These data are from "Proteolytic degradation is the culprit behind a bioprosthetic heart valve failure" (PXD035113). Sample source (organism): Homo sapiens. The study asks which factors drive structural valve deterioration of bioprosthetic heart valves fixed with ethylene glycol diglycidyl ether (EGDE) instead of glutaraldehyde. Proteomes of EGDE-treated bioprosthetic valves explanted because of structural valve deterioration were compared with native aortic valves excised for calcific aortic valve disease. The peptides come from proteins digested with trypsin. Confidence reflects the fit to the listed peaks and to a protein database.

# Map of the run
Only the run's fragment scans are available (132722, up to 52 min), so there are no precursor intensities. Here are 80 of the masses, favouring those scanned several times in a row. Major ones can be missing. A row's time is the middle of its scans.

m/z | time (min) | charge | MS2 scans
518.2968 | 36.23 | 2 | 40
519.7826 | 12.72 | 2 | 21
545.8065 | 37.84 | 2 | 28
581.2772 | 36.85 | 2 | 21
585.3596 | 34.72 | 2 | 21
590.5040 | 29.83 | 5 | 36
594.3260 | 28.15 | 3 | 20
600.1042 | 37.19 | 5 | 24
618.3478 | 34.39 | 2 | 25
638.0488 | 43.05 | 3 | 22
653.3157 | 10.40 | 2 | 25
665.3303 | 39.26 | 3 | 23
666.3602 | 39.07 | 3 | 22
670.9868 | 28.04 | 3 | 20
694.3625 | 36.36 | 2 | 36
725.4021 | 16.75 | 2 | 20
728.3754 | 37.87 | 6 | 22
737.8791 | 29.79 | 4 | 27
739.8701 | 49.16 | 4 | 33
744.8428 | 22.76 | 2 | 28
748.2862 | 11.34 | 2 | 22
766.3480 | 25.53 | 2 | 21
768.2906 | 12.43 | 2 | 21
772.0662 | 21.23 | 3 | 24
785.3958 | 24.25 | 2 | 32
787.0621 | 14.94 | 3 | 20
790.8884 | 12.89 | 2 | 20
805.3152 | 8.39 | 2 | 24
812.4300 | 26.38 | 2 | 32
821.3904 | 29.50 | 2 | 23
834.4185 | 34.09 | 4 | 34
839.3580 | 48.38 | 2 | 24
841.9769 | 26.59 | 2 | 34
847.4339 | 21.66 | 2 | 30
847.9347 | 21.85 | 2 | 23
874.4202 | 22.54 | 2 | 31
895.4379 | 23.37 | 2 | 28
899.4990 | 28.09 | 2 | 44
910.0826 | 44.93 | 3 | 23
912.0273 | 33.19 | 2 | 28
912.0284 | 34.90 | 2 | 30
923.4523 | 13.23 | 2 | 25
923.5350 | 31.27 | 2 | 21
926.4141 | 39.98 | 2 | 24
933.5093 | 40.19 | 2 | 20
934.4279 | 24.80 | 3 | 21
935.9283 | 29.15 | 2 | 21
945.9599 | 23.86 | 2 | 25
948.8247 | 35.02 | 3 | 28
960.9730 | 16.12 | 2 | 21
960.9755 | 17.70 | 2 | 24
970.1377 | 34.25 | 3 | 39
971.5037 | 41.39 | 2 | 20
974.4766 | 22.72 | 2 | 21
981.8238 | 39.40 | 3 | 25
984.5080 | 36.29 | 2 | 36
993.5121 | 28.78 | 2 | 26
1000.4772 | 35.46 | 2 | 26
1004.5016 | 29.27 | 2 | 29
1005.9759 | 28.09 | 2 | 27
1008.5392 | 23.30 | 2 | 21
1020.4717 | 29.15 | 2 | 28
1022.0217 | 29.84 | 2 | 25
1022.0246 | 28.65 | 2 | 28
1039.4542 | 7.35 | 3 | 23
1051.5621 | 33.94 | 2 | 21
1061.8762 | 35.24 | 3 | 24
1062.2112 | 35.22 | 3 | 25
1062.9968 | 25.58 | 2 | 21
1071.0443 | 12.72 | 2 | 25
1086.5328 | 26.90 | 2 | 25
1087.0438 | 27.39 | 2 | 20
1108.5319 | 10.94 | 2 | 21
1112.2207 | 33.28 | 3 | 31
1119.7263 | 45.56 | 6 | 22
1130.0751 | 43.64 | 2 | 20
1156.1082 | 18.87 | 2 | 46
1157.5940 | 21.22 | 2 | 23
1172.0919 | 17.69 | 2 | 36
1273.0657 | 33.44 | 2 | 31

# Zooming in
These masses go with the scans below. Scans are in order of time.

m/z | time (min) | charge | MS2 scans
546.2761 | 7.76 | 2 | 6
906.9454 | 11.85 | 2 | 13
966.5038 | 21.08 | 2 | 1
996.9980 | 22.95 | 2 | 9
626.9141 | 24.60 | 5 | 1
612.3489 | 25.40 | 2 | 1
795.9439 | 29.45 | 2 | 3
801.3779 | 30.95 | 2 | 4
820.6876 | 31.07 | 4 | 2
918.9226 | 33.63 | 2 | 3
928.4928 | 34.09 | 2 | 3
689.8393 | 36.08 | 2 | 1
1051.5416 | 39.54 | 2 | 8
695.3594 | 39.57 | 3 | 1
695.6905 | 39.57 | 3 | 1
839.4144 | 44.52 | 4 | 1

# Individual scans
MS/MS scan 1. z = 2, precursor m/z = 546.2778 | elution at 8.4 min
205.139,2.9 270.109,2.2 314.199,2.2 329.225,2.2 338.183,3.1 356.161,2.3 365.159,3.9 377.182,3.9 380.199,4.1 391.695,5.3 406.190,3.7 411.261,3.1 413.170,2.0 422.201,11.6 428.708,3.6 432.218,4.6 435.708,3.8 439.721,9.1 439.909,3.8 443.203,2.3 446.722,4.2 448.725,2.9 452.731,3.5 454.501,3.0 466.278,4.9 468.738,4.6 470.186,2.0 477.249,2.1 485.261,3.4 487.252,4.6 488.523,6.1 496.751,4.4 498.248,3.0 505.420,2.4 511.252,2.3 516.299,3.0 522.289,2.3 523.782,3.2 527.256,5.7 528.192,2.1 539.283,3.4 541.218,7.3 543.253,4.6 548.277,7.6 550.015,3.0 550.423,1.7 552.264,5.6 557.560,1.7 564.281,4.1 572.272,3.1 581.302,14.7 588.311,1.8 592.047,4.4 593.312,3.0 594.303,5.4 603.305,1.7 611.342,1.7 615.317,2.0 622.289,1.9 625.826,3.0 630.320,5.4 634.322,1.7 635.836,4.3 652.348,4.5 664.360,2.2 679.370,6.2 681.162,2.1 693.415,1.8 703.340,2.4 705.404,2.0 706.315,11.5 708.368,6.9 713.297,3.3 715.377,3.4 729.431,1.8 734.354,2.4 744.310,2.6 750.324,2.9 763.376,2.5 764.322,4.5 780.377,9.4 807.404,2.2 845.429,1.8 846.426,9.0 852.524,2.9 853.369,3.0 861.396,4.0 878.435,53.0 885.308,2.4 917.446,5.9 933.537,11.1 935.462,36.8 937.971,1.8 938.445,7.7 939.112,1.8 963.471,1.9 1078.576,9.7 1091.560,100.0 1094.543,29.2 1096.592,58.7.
Labelled peaks:
m/z 338.183: y2
m/z 466.278: y3
m/z 581.302: y4
m/z 652.348: y5
m/z 878.435: y7
m/z 439.721: y7++
m/z 935.462: y8
m/z 511.252: b5
m/z 917.446: b8
m/z 564.281: y4-NH3
m/z 634.322: y5-H2O
m/z 763.376: y6-H2O
m/z 861.396: y7-NH3
m/z 422.201: b4-H2O
m/z 413.170: int(PEAD)
Ranked matches: {"[+57.0215]-VGPEADKYR": "40%"}

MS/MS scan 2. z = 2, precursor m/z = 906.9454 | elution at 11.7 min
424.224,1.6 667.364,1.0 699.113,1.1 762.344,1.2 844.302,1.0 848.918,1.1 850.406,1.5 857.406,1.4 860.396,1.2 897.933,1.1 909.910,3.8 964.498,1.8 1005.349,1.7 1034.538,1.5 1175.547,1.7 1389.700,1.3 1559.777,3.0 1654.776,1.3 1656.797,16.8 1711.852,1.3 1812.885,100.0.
Labelled peaks:
m/z 1034.538: y12
m/z 1389.700: y16
m/z 1559.777: y18
m/z 1656.797: y19
m/z 857.406: y20++
m/z 424.224: b5
m/z 850.406: b10
m/z 848.918: y20-NH3++
m/z 762.344: b9-NH3
m/z 897.933: precursor-H2O++
Ranked matches: {"VGPP[+15.9949]GPSGNAGPP[+15.9949]GPP[+15.9949]GPAGK": "25%"}

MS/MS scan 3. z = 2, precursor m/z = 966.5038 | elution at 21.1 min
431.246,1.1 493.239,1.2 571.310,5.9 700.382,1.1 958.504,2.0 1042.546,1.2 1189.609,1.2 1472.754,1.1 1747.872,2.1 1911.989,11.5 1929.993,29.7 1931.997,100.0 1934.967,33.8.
Labelled peaks:
m/z 1747.872: y16
m/z 700.382: b7
m/z 1189.609: b11
m/z 1931.997: precursor
Ranked matches: {"ALHHGLAVFQDEGAEPLK": "60%"}

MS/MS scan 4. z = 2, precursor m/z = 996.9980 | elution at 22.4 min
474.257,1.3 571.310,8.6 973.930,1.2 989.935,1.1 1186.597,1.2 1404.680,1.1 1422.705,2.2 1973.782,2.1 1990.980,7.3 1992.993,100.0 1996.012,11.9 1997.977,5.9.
Labelled peaks:
m/z 474.257: y4
m/z 571.310: y5
m/z 1186.597: y10
m/z 1422.705: b11
m/z 1404.680: b11-H2O
m/z 1992.993: precursor
Ranked matches: {"[+57.0215]-YLDKTEQWSTLPPETK": "20%", "YLDK[+57.0215]TEQWSTLPPETK": "5%"}
The fragments leave the site open.

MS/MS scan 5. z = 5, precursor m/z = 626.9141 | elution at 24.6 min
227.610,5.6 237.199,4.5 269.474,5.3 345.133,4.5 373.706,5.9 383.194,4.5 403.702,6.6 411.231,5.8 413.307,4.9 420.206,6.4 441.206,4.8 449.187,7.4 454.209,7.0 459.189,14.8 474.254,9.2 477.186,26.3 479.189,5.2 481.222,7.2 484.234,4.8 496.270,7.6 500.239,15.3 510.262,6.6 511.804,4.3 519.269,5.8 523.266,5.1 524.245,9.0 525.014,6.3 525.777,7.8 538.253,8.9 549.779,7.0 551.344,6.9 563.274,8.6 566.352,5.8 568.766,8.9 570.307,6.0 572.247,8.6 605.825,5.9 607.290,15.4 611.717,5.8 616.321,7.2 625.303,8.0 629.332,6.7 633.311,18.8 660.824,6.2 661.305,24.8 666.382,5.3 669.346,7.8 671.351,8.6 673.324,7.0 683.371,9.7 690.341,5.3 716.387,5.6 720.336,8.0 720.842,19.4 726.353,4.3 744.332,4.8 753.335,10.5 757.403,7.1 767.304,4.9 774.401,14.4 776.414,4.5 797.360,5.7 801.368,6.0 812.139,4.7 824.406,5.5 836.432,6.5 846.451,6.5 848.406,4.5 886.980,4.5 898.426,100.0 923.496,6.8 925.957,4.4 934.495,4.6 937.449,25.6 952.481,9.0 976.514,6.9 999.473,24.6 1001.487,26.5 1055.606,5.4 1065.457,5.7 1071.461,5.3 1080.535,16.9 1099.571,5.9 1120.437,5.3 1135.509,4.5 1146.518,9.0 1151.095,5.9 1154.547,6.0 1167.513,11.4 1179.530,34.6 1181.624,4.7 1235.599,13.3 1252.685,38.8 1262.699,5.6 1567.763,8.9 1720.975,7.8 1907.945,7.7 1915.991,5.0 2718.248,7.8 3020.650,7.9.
Labelled peaks:
m/z 607.290: y5
m/z 744.332: y6
m/z 801.368: y7
m/z 898.426: y8
m/z 999.473: y9
m/z 500.239: y9++
m/z 549.779: y10++
m/z 720.336: y13++
m/z 1567.763: y14
m/z 524.245: b5
m/z 661.305: b6
m/z 774.401: b7
m/z 937.449: b8
m/z 525.777: b9++
m/z 846.451: b15++
m/z 629.332: b17+++
m/z 441.206: y8-NH3++
m/z 1080.535: y10-H2O
m/z 934.495: b17-H2O++
m/z 633.311: a6
m/z 477.186: int(SDHH)
Ranked matches: {"ALSDHHIYLEGTLLKPN[-17.0265]M[+15.9949]VTPGHAC[+57.0215]TQK": "50%", "ALSDHHIYLEGTLLKP[+15.9949]N[-17.0265]MVTPGHAC[+57.0215]TQK": "20%"}
The fragments leave the site open.

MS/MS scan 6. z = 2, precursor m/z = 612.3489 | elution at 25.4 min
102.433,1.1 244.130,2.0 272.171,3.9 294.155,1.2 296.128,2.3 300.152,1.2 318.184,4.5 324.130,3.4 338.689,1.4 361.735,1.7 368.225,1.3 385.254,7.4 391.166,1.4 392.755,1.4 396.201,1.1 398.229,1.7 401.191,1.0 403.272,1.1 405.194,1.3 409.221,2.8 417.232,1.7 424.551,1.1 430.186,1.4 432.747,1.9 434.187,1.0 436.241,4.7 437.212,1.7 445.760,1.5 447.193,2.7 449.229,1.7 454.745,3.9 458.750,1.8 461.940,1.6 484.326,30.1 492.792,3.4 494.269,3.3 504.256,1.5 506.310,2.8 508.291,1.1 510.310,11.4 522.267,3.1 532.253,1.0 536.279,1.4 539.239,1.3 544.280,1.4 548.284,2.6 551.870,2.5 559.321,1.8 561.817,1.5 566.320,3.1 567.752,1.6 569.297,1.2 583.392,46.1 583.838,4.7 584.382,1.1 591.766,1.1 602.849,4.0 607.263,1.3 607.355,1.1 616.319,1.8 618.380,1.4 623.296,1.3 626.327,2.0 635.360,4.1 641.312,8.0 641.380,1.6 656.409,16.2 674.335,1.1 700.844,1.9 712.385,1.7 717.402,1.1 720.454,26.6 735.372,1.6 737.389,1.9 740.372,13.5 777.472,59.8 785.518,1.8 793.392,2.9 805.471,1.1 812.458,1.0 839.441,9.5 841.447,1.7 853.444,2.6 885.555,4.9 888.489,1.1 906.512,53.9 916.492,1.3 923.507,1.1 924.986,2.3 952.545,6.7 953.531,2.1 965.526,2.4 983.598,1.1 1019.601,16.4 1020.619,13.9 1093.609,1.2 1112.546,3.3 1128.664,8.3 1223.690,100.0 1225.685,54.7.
Labelled peaks:
m/z 272.171: y2
m/z 385.254: y3
m/z 484.326: y4
m/z 583.392: y5
m/z 720.454: y6
m/z 777.472: y7
m/z 906.512: y8
m/z 1019.601: y9
m/z 510.310: y9++
m/z 583.838: y10++
m/z 318.184: b3
m/z 641.312: b6
m/z 740.372: b7
m/z 839.441: b8
m/z 368.225: y3-NH3
m/z 888.489: y8-H2O
m/z 623.296: b6-H2O
m/z 1223.690: precursor
m/z 294.155: int(GHV)
m/z 324.130: int(EGH)
m/z 437.212: int(IEGH)
Ranked matches: {"GFIEGHVVIPR": "99%"}

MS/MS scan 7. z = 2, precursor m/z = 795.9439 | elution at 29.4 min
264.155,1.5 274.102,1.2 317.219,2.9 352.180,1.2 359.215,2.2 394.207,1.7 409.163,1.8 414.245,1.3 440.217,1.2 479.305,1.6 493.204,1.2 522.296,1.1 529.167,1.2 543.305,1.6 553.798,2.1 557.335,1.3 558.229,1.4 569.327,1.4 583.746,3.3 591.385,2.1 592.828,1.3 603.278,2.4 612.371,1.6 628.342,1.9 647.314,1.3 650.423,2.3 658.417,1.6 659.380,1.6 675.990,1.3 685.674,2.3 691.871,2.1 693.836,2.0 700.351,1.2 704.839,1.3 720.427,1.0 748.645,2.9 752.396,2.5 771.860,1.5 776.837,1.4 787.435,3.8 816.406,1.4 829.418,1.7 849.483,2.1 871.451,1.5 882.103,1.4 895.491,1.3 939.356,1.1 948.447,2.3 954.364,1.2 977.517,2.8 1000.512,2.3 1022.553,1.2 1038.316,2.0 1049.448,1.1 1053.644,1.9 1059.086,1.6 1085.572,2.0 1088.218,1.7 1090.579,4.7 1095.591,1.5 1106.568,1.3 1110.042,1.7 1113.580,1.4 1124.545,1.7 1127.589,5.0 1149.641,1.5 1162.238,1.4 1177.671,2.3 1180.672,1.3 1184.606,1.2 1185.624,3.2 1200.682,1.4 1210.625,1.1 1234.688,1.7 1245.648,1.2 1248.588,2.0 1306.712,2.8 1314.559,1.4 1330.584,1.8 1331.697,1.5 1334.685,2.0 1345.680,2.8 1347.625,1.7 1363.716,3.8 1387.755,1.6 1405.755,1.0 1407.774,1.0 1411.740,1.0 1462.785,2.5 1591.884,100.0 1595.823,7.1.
Labelled peaks:
m/z 591.385: y5
m/z 720.427: y6
m/z 849.483: y7
m/z 977.517: y8
m/z 1363.716: y11
m/z 1462.785: y12
m/z 871.451: b7
m/z 1000.512: b8
m/z 1113.580: b9
m/z 1184.606: b10
m/z 1331.697: b11
m/z 1345.680: y11-H2O
m/z 787.435: precursor-NH3++
Ranked matches: {"KVE[+57.0215]SLQEEIAFLK": "15%", "KVESLQE[+57.0215]EIAFLK": "15%", "K[+57.0215]VESLQEEIAFLK": "5%"}
The fragments leave the site open.

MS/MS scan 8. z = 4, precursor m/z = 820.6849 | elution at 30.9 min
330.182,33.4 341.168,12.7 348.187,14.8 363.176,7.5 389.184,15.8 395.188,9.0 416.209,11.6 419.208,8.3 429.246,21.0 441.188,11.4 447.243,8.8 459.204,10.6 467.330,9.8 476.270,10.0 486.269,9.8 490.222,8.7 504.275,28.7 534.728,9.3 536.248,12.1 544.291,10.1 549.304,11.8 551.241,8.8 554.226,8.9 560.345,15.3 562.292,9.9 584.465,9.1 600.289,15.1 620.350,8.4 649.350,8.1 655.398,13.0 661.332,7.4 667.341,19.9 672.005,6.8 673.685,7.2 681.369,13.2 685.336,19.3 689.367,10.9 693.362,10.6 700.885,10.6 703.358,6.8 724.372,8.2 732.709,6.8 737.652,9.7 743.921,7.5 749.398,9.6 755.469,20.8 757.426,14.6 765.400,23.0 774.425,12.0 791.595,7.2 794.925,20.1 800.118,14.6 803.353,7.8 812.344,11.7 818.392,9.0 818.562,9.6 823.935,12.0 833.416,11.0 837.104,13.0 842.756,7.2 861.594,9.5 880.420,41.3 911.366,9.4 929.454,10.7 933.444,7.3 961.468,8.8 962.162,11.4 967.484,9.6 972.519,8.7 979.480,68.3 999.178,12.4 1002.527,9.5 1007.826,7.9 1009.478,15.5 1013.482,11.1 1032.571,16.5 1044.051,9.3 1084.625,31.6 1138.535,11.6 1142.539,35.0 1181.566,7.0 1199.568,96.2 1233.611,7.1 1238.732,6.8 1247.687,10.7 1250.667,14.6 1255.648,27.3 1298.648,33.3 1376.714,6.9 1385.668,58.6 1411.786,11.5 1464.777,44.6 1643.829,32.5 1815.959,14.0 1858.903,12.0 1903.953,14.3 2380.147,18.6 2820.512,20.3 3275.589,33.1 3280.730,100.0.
Labelled peaks:
m/z 755.469: y7
m/z 1084.625: y10
m/z 1247.687: y11
m/z 1815.959: y16
m/z 1044.051: y19++
m/z 1255.648: y23++
m/z 749.398: y27++++
m/z 1464.777: b14
m/z 732.709: b20+++
m/z 724.372: b14-NH3++
Ranked matches: {"SVVLM[+15.9949]SHLGRPDGVPMPDKYSLEPVAVELK": "60%"}

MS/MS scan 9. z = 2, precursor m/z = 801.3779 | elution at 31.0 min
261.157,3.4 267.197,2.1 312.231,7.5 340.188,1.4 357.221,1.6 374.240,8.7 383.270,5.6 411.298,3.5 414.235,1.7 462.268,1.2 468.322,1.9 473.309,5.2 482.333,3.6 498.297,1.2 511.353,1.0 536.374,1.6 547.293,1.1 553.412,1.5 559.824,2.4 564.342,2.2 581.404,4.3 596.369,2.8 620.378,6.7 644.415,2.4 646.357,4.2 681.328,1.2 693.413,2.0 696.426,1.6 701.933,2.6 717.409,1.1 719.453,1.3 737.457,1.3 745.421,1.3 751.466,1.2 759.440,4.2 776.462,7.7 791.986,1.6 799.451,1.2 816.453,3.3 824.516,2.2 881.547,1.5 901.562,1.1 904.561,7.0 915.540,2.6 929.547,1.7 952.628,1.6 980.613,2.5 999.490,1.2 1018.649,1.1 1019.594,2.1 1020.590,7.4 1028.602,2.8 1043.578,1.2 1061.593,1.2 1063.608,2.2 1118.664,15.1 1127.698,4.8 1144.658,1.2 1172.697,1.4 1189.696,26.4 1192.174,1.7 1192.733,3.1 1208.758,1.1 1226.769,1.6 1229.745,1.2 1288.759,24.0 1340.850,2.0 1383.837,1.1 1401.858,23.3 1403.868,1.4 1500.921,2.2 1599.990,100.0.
Labelled peaks: nothing assigned
Ranked matches: no confident match
Seems to contain ions of: VVLVAVDKGVFVLNK [z=2] - y2 261.157, b3 312.231, y3 374.240, b4 411.298, y4 473.309, b5 482.333, b6 581.404, y5 620.378, b7 696.426, y7 776.462, b9 881.547, y8 904.561, b10 980.613, y9 1019.594, y10 1118.664, y11 1189.696, y12 1288.759, y14 1500.921

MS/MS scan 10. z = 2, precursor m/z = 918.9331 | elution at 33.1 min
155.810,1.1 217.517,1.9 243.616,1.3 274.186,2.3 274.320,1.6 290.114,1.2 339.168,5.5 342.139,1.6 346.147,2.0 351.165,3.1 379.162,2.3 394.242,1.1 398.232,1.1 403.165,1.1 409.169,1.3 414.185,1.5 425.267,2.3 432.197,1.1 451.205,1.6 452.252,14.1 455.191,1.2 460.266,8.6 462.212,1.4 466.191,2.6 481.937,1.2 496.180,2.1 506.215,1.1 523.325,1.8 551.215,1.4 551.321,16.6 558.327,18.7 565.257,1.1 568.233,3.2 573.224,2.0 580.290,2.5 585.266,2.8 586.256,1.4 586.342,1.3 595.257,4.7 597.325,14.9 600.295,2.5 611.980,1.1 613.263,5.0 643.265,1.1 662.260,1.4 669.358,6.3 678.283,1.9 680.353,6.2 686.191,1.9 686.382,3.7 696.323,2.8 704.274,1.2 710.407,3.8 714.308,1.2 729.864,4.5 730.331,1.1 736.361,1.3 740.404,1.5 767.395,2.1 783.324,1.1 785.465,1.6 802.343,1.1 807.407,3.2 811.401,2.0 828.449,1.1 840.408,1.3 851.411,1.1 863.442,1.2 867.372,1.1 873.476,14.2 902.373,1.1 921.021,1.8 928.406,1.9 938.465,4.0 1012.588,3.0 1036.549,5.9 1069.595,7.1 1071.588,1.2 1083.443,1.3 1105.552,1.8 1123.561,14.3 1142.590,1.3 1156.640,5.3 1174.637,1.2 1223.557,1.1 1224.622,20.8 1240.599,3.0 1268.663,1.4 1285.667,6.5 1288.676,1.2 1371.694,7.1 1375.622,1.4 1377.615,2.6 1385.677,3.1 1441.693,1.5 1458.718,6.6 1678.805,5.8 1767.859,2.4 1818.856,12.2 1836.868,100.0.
Labelled peaks: nothing assigned
Ranked matches: unknown

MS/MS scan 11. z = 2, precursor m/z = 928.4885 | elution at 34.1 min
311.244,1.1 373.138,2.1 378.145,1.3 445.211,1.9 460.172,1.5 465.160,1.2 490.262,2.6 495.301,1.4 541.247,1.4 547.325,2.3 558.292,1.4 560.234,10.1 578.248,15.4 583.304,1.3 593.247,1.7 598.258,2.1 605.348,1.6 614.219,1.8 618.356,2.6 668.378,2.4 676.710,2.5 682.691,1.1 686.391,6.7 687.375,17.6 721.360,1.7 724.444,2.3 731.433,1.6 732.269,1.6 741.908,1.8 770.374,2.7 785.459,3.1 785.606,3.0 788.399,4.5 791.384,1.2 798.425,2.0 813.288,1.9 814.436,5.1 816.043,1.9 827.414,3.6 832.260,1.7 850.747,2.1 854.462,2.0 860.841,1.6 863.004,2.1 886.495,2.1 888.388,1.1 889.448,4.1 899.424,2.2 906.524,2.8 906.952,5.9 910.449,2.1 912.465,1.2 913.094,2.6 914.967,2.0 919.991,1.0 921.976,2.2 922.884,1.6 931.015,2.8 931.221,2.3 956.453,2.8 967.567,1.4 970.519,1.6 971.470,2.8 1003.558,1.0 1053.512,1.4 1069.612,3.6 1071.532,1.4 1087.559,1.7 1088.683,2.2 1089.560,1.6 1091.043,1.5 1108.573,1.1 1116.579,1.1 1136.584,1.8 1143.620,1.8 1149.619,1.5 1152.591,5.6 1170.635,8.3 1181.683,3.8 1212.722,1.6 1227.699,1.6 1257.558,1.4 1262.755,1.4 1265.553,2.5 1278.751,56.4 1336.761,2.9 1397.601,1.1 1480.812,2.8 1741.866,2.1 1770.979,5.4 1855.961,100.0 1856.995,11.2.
Labelled peaks:
m/z 490.262: y4
m/z 686.391: y6
m/z 785.459: y7
m/z 967.567: y9
m/z 1181.683: y11
m/z 1278.751: y12
m/z 1480.812: y14
m/z 798.425: y15++
m/z 578.248: b5
m/z 788.399: b7
m/z 889.448: b8
m/z 1071.532: b10
m/z 1170.635: b11
m/z 668.378: y6-H2O
m/z 445.211: b4-H2O
m/z 560.234: b5-H2O
m/z 770.374: b7-H2O
m/z 1053.512: b10-H2O
m/z 1152.591: b11-H2O
m/z 919.991: precursor-NH3++
Ranked matches: {"LFDSDPITVT[-18.0106]VPVEVSR": "75%", "LFDSDPIT[-18.0106]VTVPVEVSR": "10%"}
The fragments leave the site open.

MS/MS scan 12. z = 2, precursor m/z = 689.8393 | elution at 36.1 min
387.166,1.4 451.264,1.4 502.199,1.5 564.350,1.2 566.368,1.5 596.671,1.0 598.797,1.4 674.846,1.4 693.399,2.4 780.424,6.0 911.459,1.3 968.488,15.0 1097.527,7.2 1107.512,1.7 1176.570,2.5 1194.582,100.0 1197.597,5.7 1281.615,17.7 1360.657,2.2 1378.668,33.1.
Labelled peaks:
m/z 451.264: y3
m/z 564.350: y4
m/z 693.399: y5
m/z 780.424: y6
m/z 911.459: y7
m/z 968.488: y8
m/z 1097.527: y9
m/z 1194.582: y10
m/z 1281.615: y11
m/z 1176.570: y10-H2O
m/z 1378.668: precursor
m/z 502.199: int(PEGMS)
Ranked matches: {"PSPEGMSEIYLR": "99%"}

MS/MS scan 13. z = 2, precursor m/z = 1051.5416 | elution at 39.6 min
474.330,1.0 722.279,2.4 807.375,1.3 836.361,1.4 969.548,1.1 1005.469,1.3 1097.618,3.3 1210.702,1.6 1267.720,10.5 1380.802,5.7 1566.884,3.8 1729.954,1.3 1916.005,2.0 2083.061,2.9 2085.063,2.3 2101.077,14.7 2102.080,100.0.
Labelled peaks:
m/z 474.330: y4
m/z 969.548: y8
m/z 1097.618: y9
m/z 1210.702: y10
m/z 1267.720: y11
m/z 1380.802: y12
m/z 1566.884: y13
m/z 1729.954: y14
m/z 1916.005: y16
m/z 722.279: b6
m/z 1005.469: b9
m/z 2102.080: precursor
Ranked matches: {"ADGEYWLGLQNMHLLTLK": "99%"}

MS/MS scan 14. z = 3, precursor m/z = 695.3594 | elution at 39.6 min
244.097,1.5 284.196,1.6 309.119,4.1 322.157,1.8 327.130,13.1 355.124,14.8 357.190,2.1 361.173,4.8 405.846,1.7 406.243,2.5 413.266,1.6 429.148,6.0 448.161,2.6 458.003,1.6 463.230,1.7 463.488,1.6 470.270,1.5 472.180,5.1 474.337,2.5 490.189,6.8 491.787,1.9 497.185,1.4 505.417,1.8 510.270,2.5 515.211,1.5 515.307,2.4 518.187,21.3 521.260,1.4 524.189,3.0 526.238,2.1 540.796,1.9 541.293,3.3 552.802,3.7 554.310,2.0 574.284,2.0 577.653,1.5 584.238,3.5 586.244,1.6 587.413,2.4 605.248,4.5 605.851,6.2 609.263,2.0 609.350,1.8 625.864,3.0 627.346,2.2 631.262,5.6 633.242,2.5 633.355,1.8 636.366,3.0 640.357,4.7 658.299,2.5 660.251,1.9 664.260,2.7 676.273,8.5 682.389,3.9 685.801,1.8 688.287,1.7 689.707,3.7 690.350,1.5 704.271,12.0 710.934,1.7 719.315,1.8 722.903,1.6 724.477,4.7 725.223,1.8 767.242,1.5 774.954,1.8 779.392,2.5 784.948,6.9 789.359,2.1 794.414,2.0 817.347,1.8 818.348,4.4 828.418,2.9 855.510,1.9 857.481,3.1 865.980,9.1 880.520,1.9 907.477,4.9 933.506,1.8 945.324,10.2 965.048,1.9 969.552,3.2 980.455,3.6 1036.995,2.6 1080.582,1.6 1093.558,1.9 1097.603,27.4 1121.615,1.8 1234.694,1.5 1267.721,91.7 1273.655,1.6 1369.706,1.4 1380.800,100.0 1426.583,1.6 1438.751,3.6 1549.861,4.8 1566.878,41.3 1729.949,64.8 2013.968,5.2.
Relative to scan 13, the neutral mass is about 18.01 Da lighter. Recurring here: that scan's y4, y8, y9, y11, y12, y13 and y14. Moved by the same mass: scan 13's b6 to 704.271.
Labelled peaks:
m/z 474.337: y4
m/z 587.413: y5
m/z 724.477: y6
m/z 855.510: y7
m/z 969.552: y8
m/z 1097.603: y9
m/z 605.851: y10++
m/z 1267.721: y11
m/z 1380.800: y12
m/z 1566.878: y13
m/z 1729.949: y14
m/z 244.097: b3
m/z 355.124: b4
m/z 518.187: b5
m/z 704.271: b6
m/z 817.347: b7
m/z 1080.582: y9-NH3
m/z 540.796: y9-NH3++
m/z 682.389: y12-NH3++
m/z 1549.861: y13-NH3
m/z 327.130: a4
m/z 490.189: a5
m/z 676.273: a6
m/z 789.359: a7
m/z 284.196: int(LGL)
m/z 357.190: int(WLG)
m/z 463.230: int(YWL)
Ranked matches: {"ADGE[-18.0106]YWLGLQNMHLLTLK": "60%", "AD[-18.0106]GEYWLGLQNMHLLTLK": "30%"}
The fragments leave the site open.

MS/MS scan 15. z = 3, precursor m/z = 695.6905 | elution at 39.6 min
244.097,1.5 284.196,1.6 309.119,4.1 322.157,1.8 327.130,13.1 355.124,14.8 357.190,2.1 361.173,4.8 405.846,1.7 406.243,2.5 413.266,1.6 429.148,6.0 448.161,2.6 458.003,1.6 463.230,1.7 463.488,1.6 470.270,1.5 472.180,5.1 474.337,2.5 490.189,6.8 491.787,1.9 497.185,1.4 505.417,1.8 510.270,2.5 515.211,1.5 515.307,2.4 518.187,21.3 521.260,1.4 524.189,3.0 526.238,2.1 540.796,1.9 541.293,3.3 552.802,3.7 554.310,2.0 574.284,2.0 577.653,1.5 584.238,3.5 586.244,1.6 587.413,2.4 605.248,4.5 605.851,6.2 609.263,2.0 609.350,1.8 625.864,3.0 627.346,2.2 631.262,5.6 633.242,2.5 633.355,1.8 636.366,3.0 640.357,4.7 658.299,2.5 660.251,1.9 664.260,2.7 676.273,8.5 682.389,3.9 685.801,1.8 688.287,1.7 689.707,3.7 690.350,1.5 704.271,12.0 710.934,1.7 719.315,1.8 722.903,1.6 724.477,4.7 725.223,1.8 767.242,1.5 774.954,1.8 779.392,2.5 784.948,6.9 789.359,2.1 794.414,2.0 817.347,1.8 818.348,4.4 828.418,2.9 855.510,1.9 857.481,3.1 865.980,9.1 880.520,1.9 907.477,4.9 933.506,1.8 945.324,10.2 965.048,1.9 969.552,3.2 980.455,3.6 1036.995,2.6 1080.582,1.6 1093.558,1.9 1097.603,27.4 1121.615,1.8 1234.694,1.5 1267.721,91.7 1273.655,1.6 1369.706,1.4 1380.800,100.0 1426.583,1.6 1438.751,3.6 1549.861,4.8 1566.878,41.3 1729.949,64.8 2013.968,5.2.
Labelled peaks: nothing assigned
Ranked matches: no reliable match

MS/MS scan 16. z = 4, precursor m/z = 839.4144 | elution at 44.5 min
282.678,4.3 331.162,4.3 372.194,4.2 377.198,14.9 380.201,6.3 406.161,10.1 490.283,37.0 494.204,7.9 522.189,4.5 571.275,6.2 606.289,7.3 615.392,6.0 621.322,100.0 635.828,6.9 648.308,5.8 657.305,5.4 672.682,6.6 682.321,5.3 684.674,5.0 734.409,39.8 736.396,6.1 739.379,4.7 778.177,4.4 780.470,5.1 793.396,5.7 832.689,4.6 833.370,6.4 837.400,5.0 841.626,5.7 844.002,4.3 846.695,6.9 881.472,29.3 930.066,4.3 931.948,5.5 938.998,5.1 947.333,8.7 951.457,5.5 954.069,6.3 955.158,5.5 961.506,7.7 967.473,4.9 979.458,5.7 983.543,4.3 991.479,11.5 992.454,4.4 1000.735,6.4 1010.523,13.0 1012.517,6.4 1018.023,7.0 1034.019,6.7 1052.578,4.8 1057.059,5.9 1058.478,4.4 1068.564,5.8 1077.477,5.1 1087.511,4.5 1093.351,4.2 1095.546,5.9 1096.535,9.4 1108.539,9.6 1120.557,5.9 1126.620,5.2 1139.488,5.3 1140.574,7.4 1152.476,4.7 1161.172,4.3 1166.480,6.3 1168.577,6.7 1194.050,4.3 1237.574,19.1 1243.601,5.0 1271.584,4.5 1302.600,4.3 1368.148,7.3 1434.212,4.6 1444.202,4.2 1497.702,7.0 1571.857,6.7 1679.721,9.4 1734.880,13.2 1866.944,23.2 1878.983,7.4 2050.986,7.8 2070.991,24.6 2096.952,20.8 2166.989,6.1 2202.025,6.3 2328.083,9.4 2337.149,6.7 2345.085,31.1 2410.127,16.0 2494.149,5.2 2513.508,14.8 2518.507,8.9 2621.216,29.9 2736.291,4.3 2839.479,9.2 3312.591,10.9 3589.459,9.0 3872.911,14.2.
Labelled peaks:
m/z 377.198: y3
m/z 490.283: y4
m/z 621.322: y5
m/z 734.409: y6
m/z 881.472: y7
m/z 1010.523: y8
m/z 739.379: b6
m/z 1096.535: b9
m/z 606.289: b10++
m/z 1497.702: b13
m/z 991.479: b17++
m/z 1108.539: b19++
m/z 2345.085: b20
m/z 1237.574: b21++
m/z 2621.216: b22
m/z 2050.986: b18-H2O
m/z 2328.083: b20-NH3
m/z 1302.600: b22-NH3++
m/z 406.161: int(FEE)
Ranked matches: {"VIEHIM[+15.9949]EDLDTNADKQLSFEEFIMLMAR": "90%"}

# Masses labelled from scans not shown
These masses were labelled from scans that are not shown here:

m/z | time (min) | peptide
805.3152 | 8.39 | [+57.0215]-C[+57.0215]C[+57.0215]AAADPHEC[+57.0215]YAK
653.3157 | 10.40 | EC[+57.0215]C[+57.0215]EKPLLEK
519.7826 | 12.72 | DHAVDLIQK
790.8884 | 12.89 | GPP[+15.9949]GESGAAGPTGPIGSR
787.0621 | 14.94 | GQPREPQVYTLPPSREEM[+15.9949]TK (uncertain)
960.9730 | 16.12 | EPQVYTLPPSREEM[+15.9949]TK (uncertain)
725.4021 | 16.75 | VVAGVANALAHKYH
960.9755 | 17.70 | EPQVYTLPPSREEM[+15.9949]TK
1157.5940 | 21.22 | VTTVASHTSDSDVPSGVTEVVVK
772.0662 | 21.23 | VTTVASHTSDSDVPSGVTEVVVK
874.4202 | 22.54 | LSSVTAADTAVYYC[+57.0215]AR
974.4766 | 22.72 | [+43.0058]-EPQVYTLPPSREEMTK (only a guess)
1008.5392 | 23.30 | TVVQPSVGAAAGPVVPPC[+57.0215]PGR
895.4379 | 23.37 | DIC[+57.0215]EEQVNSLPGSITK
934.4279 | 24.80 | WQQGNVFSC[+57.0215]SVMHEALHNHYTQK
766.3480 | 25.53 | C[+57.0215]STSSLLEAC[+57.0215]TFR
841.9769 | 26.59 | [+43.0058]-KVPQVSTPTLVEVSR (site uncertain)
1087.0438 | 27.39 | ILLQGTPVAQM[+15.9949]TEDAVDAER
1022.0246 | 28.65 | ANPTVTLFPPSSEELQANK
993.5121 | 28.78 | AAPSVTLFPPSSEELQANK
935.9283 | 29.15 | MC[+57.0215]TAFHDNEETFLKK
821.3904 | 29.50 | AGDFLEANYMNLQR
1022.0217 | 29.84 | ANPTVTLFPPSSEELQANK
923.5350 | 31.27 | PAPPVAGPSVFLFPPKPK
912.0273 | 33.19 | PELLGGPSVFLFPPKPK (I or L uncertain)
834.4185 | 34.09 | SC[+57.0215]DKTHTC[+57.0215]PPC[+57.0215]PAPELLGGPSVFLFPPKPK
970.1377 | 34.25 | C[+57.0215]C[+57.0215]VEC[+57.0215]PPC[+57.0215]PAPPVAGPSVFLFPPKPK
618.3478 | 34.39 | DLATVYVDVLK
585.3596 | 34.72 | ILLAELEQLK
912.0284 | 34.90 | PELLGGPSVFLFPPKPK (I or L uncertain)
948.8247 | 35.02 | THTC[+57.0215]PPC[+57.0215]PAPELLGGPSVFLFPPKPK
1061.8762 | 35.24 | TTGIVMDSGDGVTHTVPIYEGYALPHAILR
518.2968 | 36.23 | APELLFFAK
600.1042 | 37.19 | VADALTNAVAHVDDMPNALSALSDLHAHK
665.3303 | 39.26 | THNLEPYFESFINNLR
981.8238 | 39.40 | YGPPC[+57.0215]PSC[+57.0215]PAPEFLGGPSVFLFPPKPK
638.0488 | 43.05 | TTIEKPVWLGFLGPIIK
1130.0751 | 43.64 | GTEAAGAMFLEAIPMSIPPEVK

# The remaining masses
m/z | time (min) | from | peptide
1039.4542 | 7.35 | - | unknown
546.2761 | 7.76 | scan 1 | [+57.0215]-VGPEADKYR (only a guess)
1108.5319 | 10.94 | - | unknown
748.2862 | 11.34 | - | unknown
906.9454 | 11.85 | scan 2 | VGPP[+15.9949]GPSGNAGPP[+15.9949]GPP[+15.9949]GPAGK (only a guess)
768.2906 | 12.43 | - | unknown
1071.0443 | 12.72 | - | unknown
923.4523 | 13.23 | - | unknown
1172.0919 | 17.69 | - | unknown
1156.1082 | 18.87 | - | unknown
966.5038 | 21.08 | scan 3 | ALHHGLAVFQDEGAEPLK (uncertain)
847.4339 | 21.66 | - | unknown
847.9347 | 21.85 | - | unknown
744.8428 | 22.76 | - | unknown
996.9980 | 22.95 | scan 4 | [+57.0215]-YLDKTEQWSTLPPETK (only a guess)
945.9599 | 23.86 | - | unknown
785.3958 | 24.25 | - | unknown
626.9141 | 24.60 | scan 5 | ALSDHHIYLEGTLLKPN[-17.0265]M[+15.9949]VTPGHAC[+57.0215]TQK (uncertain)
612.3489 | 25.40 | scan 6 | GFIEGHVVIPR
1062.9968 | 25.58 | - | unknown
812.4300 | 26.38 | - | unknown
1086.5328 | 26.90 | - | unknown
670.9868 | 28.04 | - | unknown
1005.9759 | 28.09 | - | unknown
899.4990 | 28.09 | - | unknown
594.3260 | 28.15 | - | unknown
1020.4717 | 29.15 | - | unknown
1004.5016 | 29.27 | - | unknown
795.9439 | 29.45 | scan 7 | KVE[+57.0215]SLQEEIAFLK (only a guess)
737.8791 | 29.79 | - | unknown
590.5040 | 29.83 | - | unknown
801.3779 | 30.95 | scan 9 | unknown
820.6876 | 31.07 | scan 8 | SVVLM[+15.9949]SHLGRPDGVPMPDKYSLEPVAVELK (uncertain)
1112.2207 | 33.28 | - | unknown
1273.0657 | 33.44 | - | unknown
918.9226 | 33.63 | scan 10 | unknown
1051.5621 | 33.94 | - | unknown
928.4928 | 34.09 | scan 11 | LFDSDPITVT[-18.0106]VPVEVSR (site uncertain)
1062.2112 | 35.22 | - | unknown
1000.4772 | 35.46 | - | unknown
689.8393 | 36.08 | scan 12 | PSPEGMSEIYLR
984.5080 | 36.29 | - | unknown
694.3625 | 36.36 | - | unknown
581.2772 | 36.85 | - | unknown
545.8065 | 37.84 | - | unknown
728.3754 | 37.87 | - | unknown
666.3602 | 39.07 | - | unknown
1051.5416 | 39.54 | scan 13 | ADGEYWLGLQNMHLLTLK
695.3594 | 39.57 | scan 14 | ADGE[-18.0106]YWLGLQNMHLLTLK (site uncertain)
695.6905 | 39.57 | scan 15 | unknown
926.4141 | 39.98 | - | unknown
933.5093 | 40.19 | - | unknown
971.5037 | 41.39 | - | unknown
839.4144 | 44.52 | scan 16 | VIEHIM[+15.9949]EDLDTNADKQLSFEEFIMLMAR
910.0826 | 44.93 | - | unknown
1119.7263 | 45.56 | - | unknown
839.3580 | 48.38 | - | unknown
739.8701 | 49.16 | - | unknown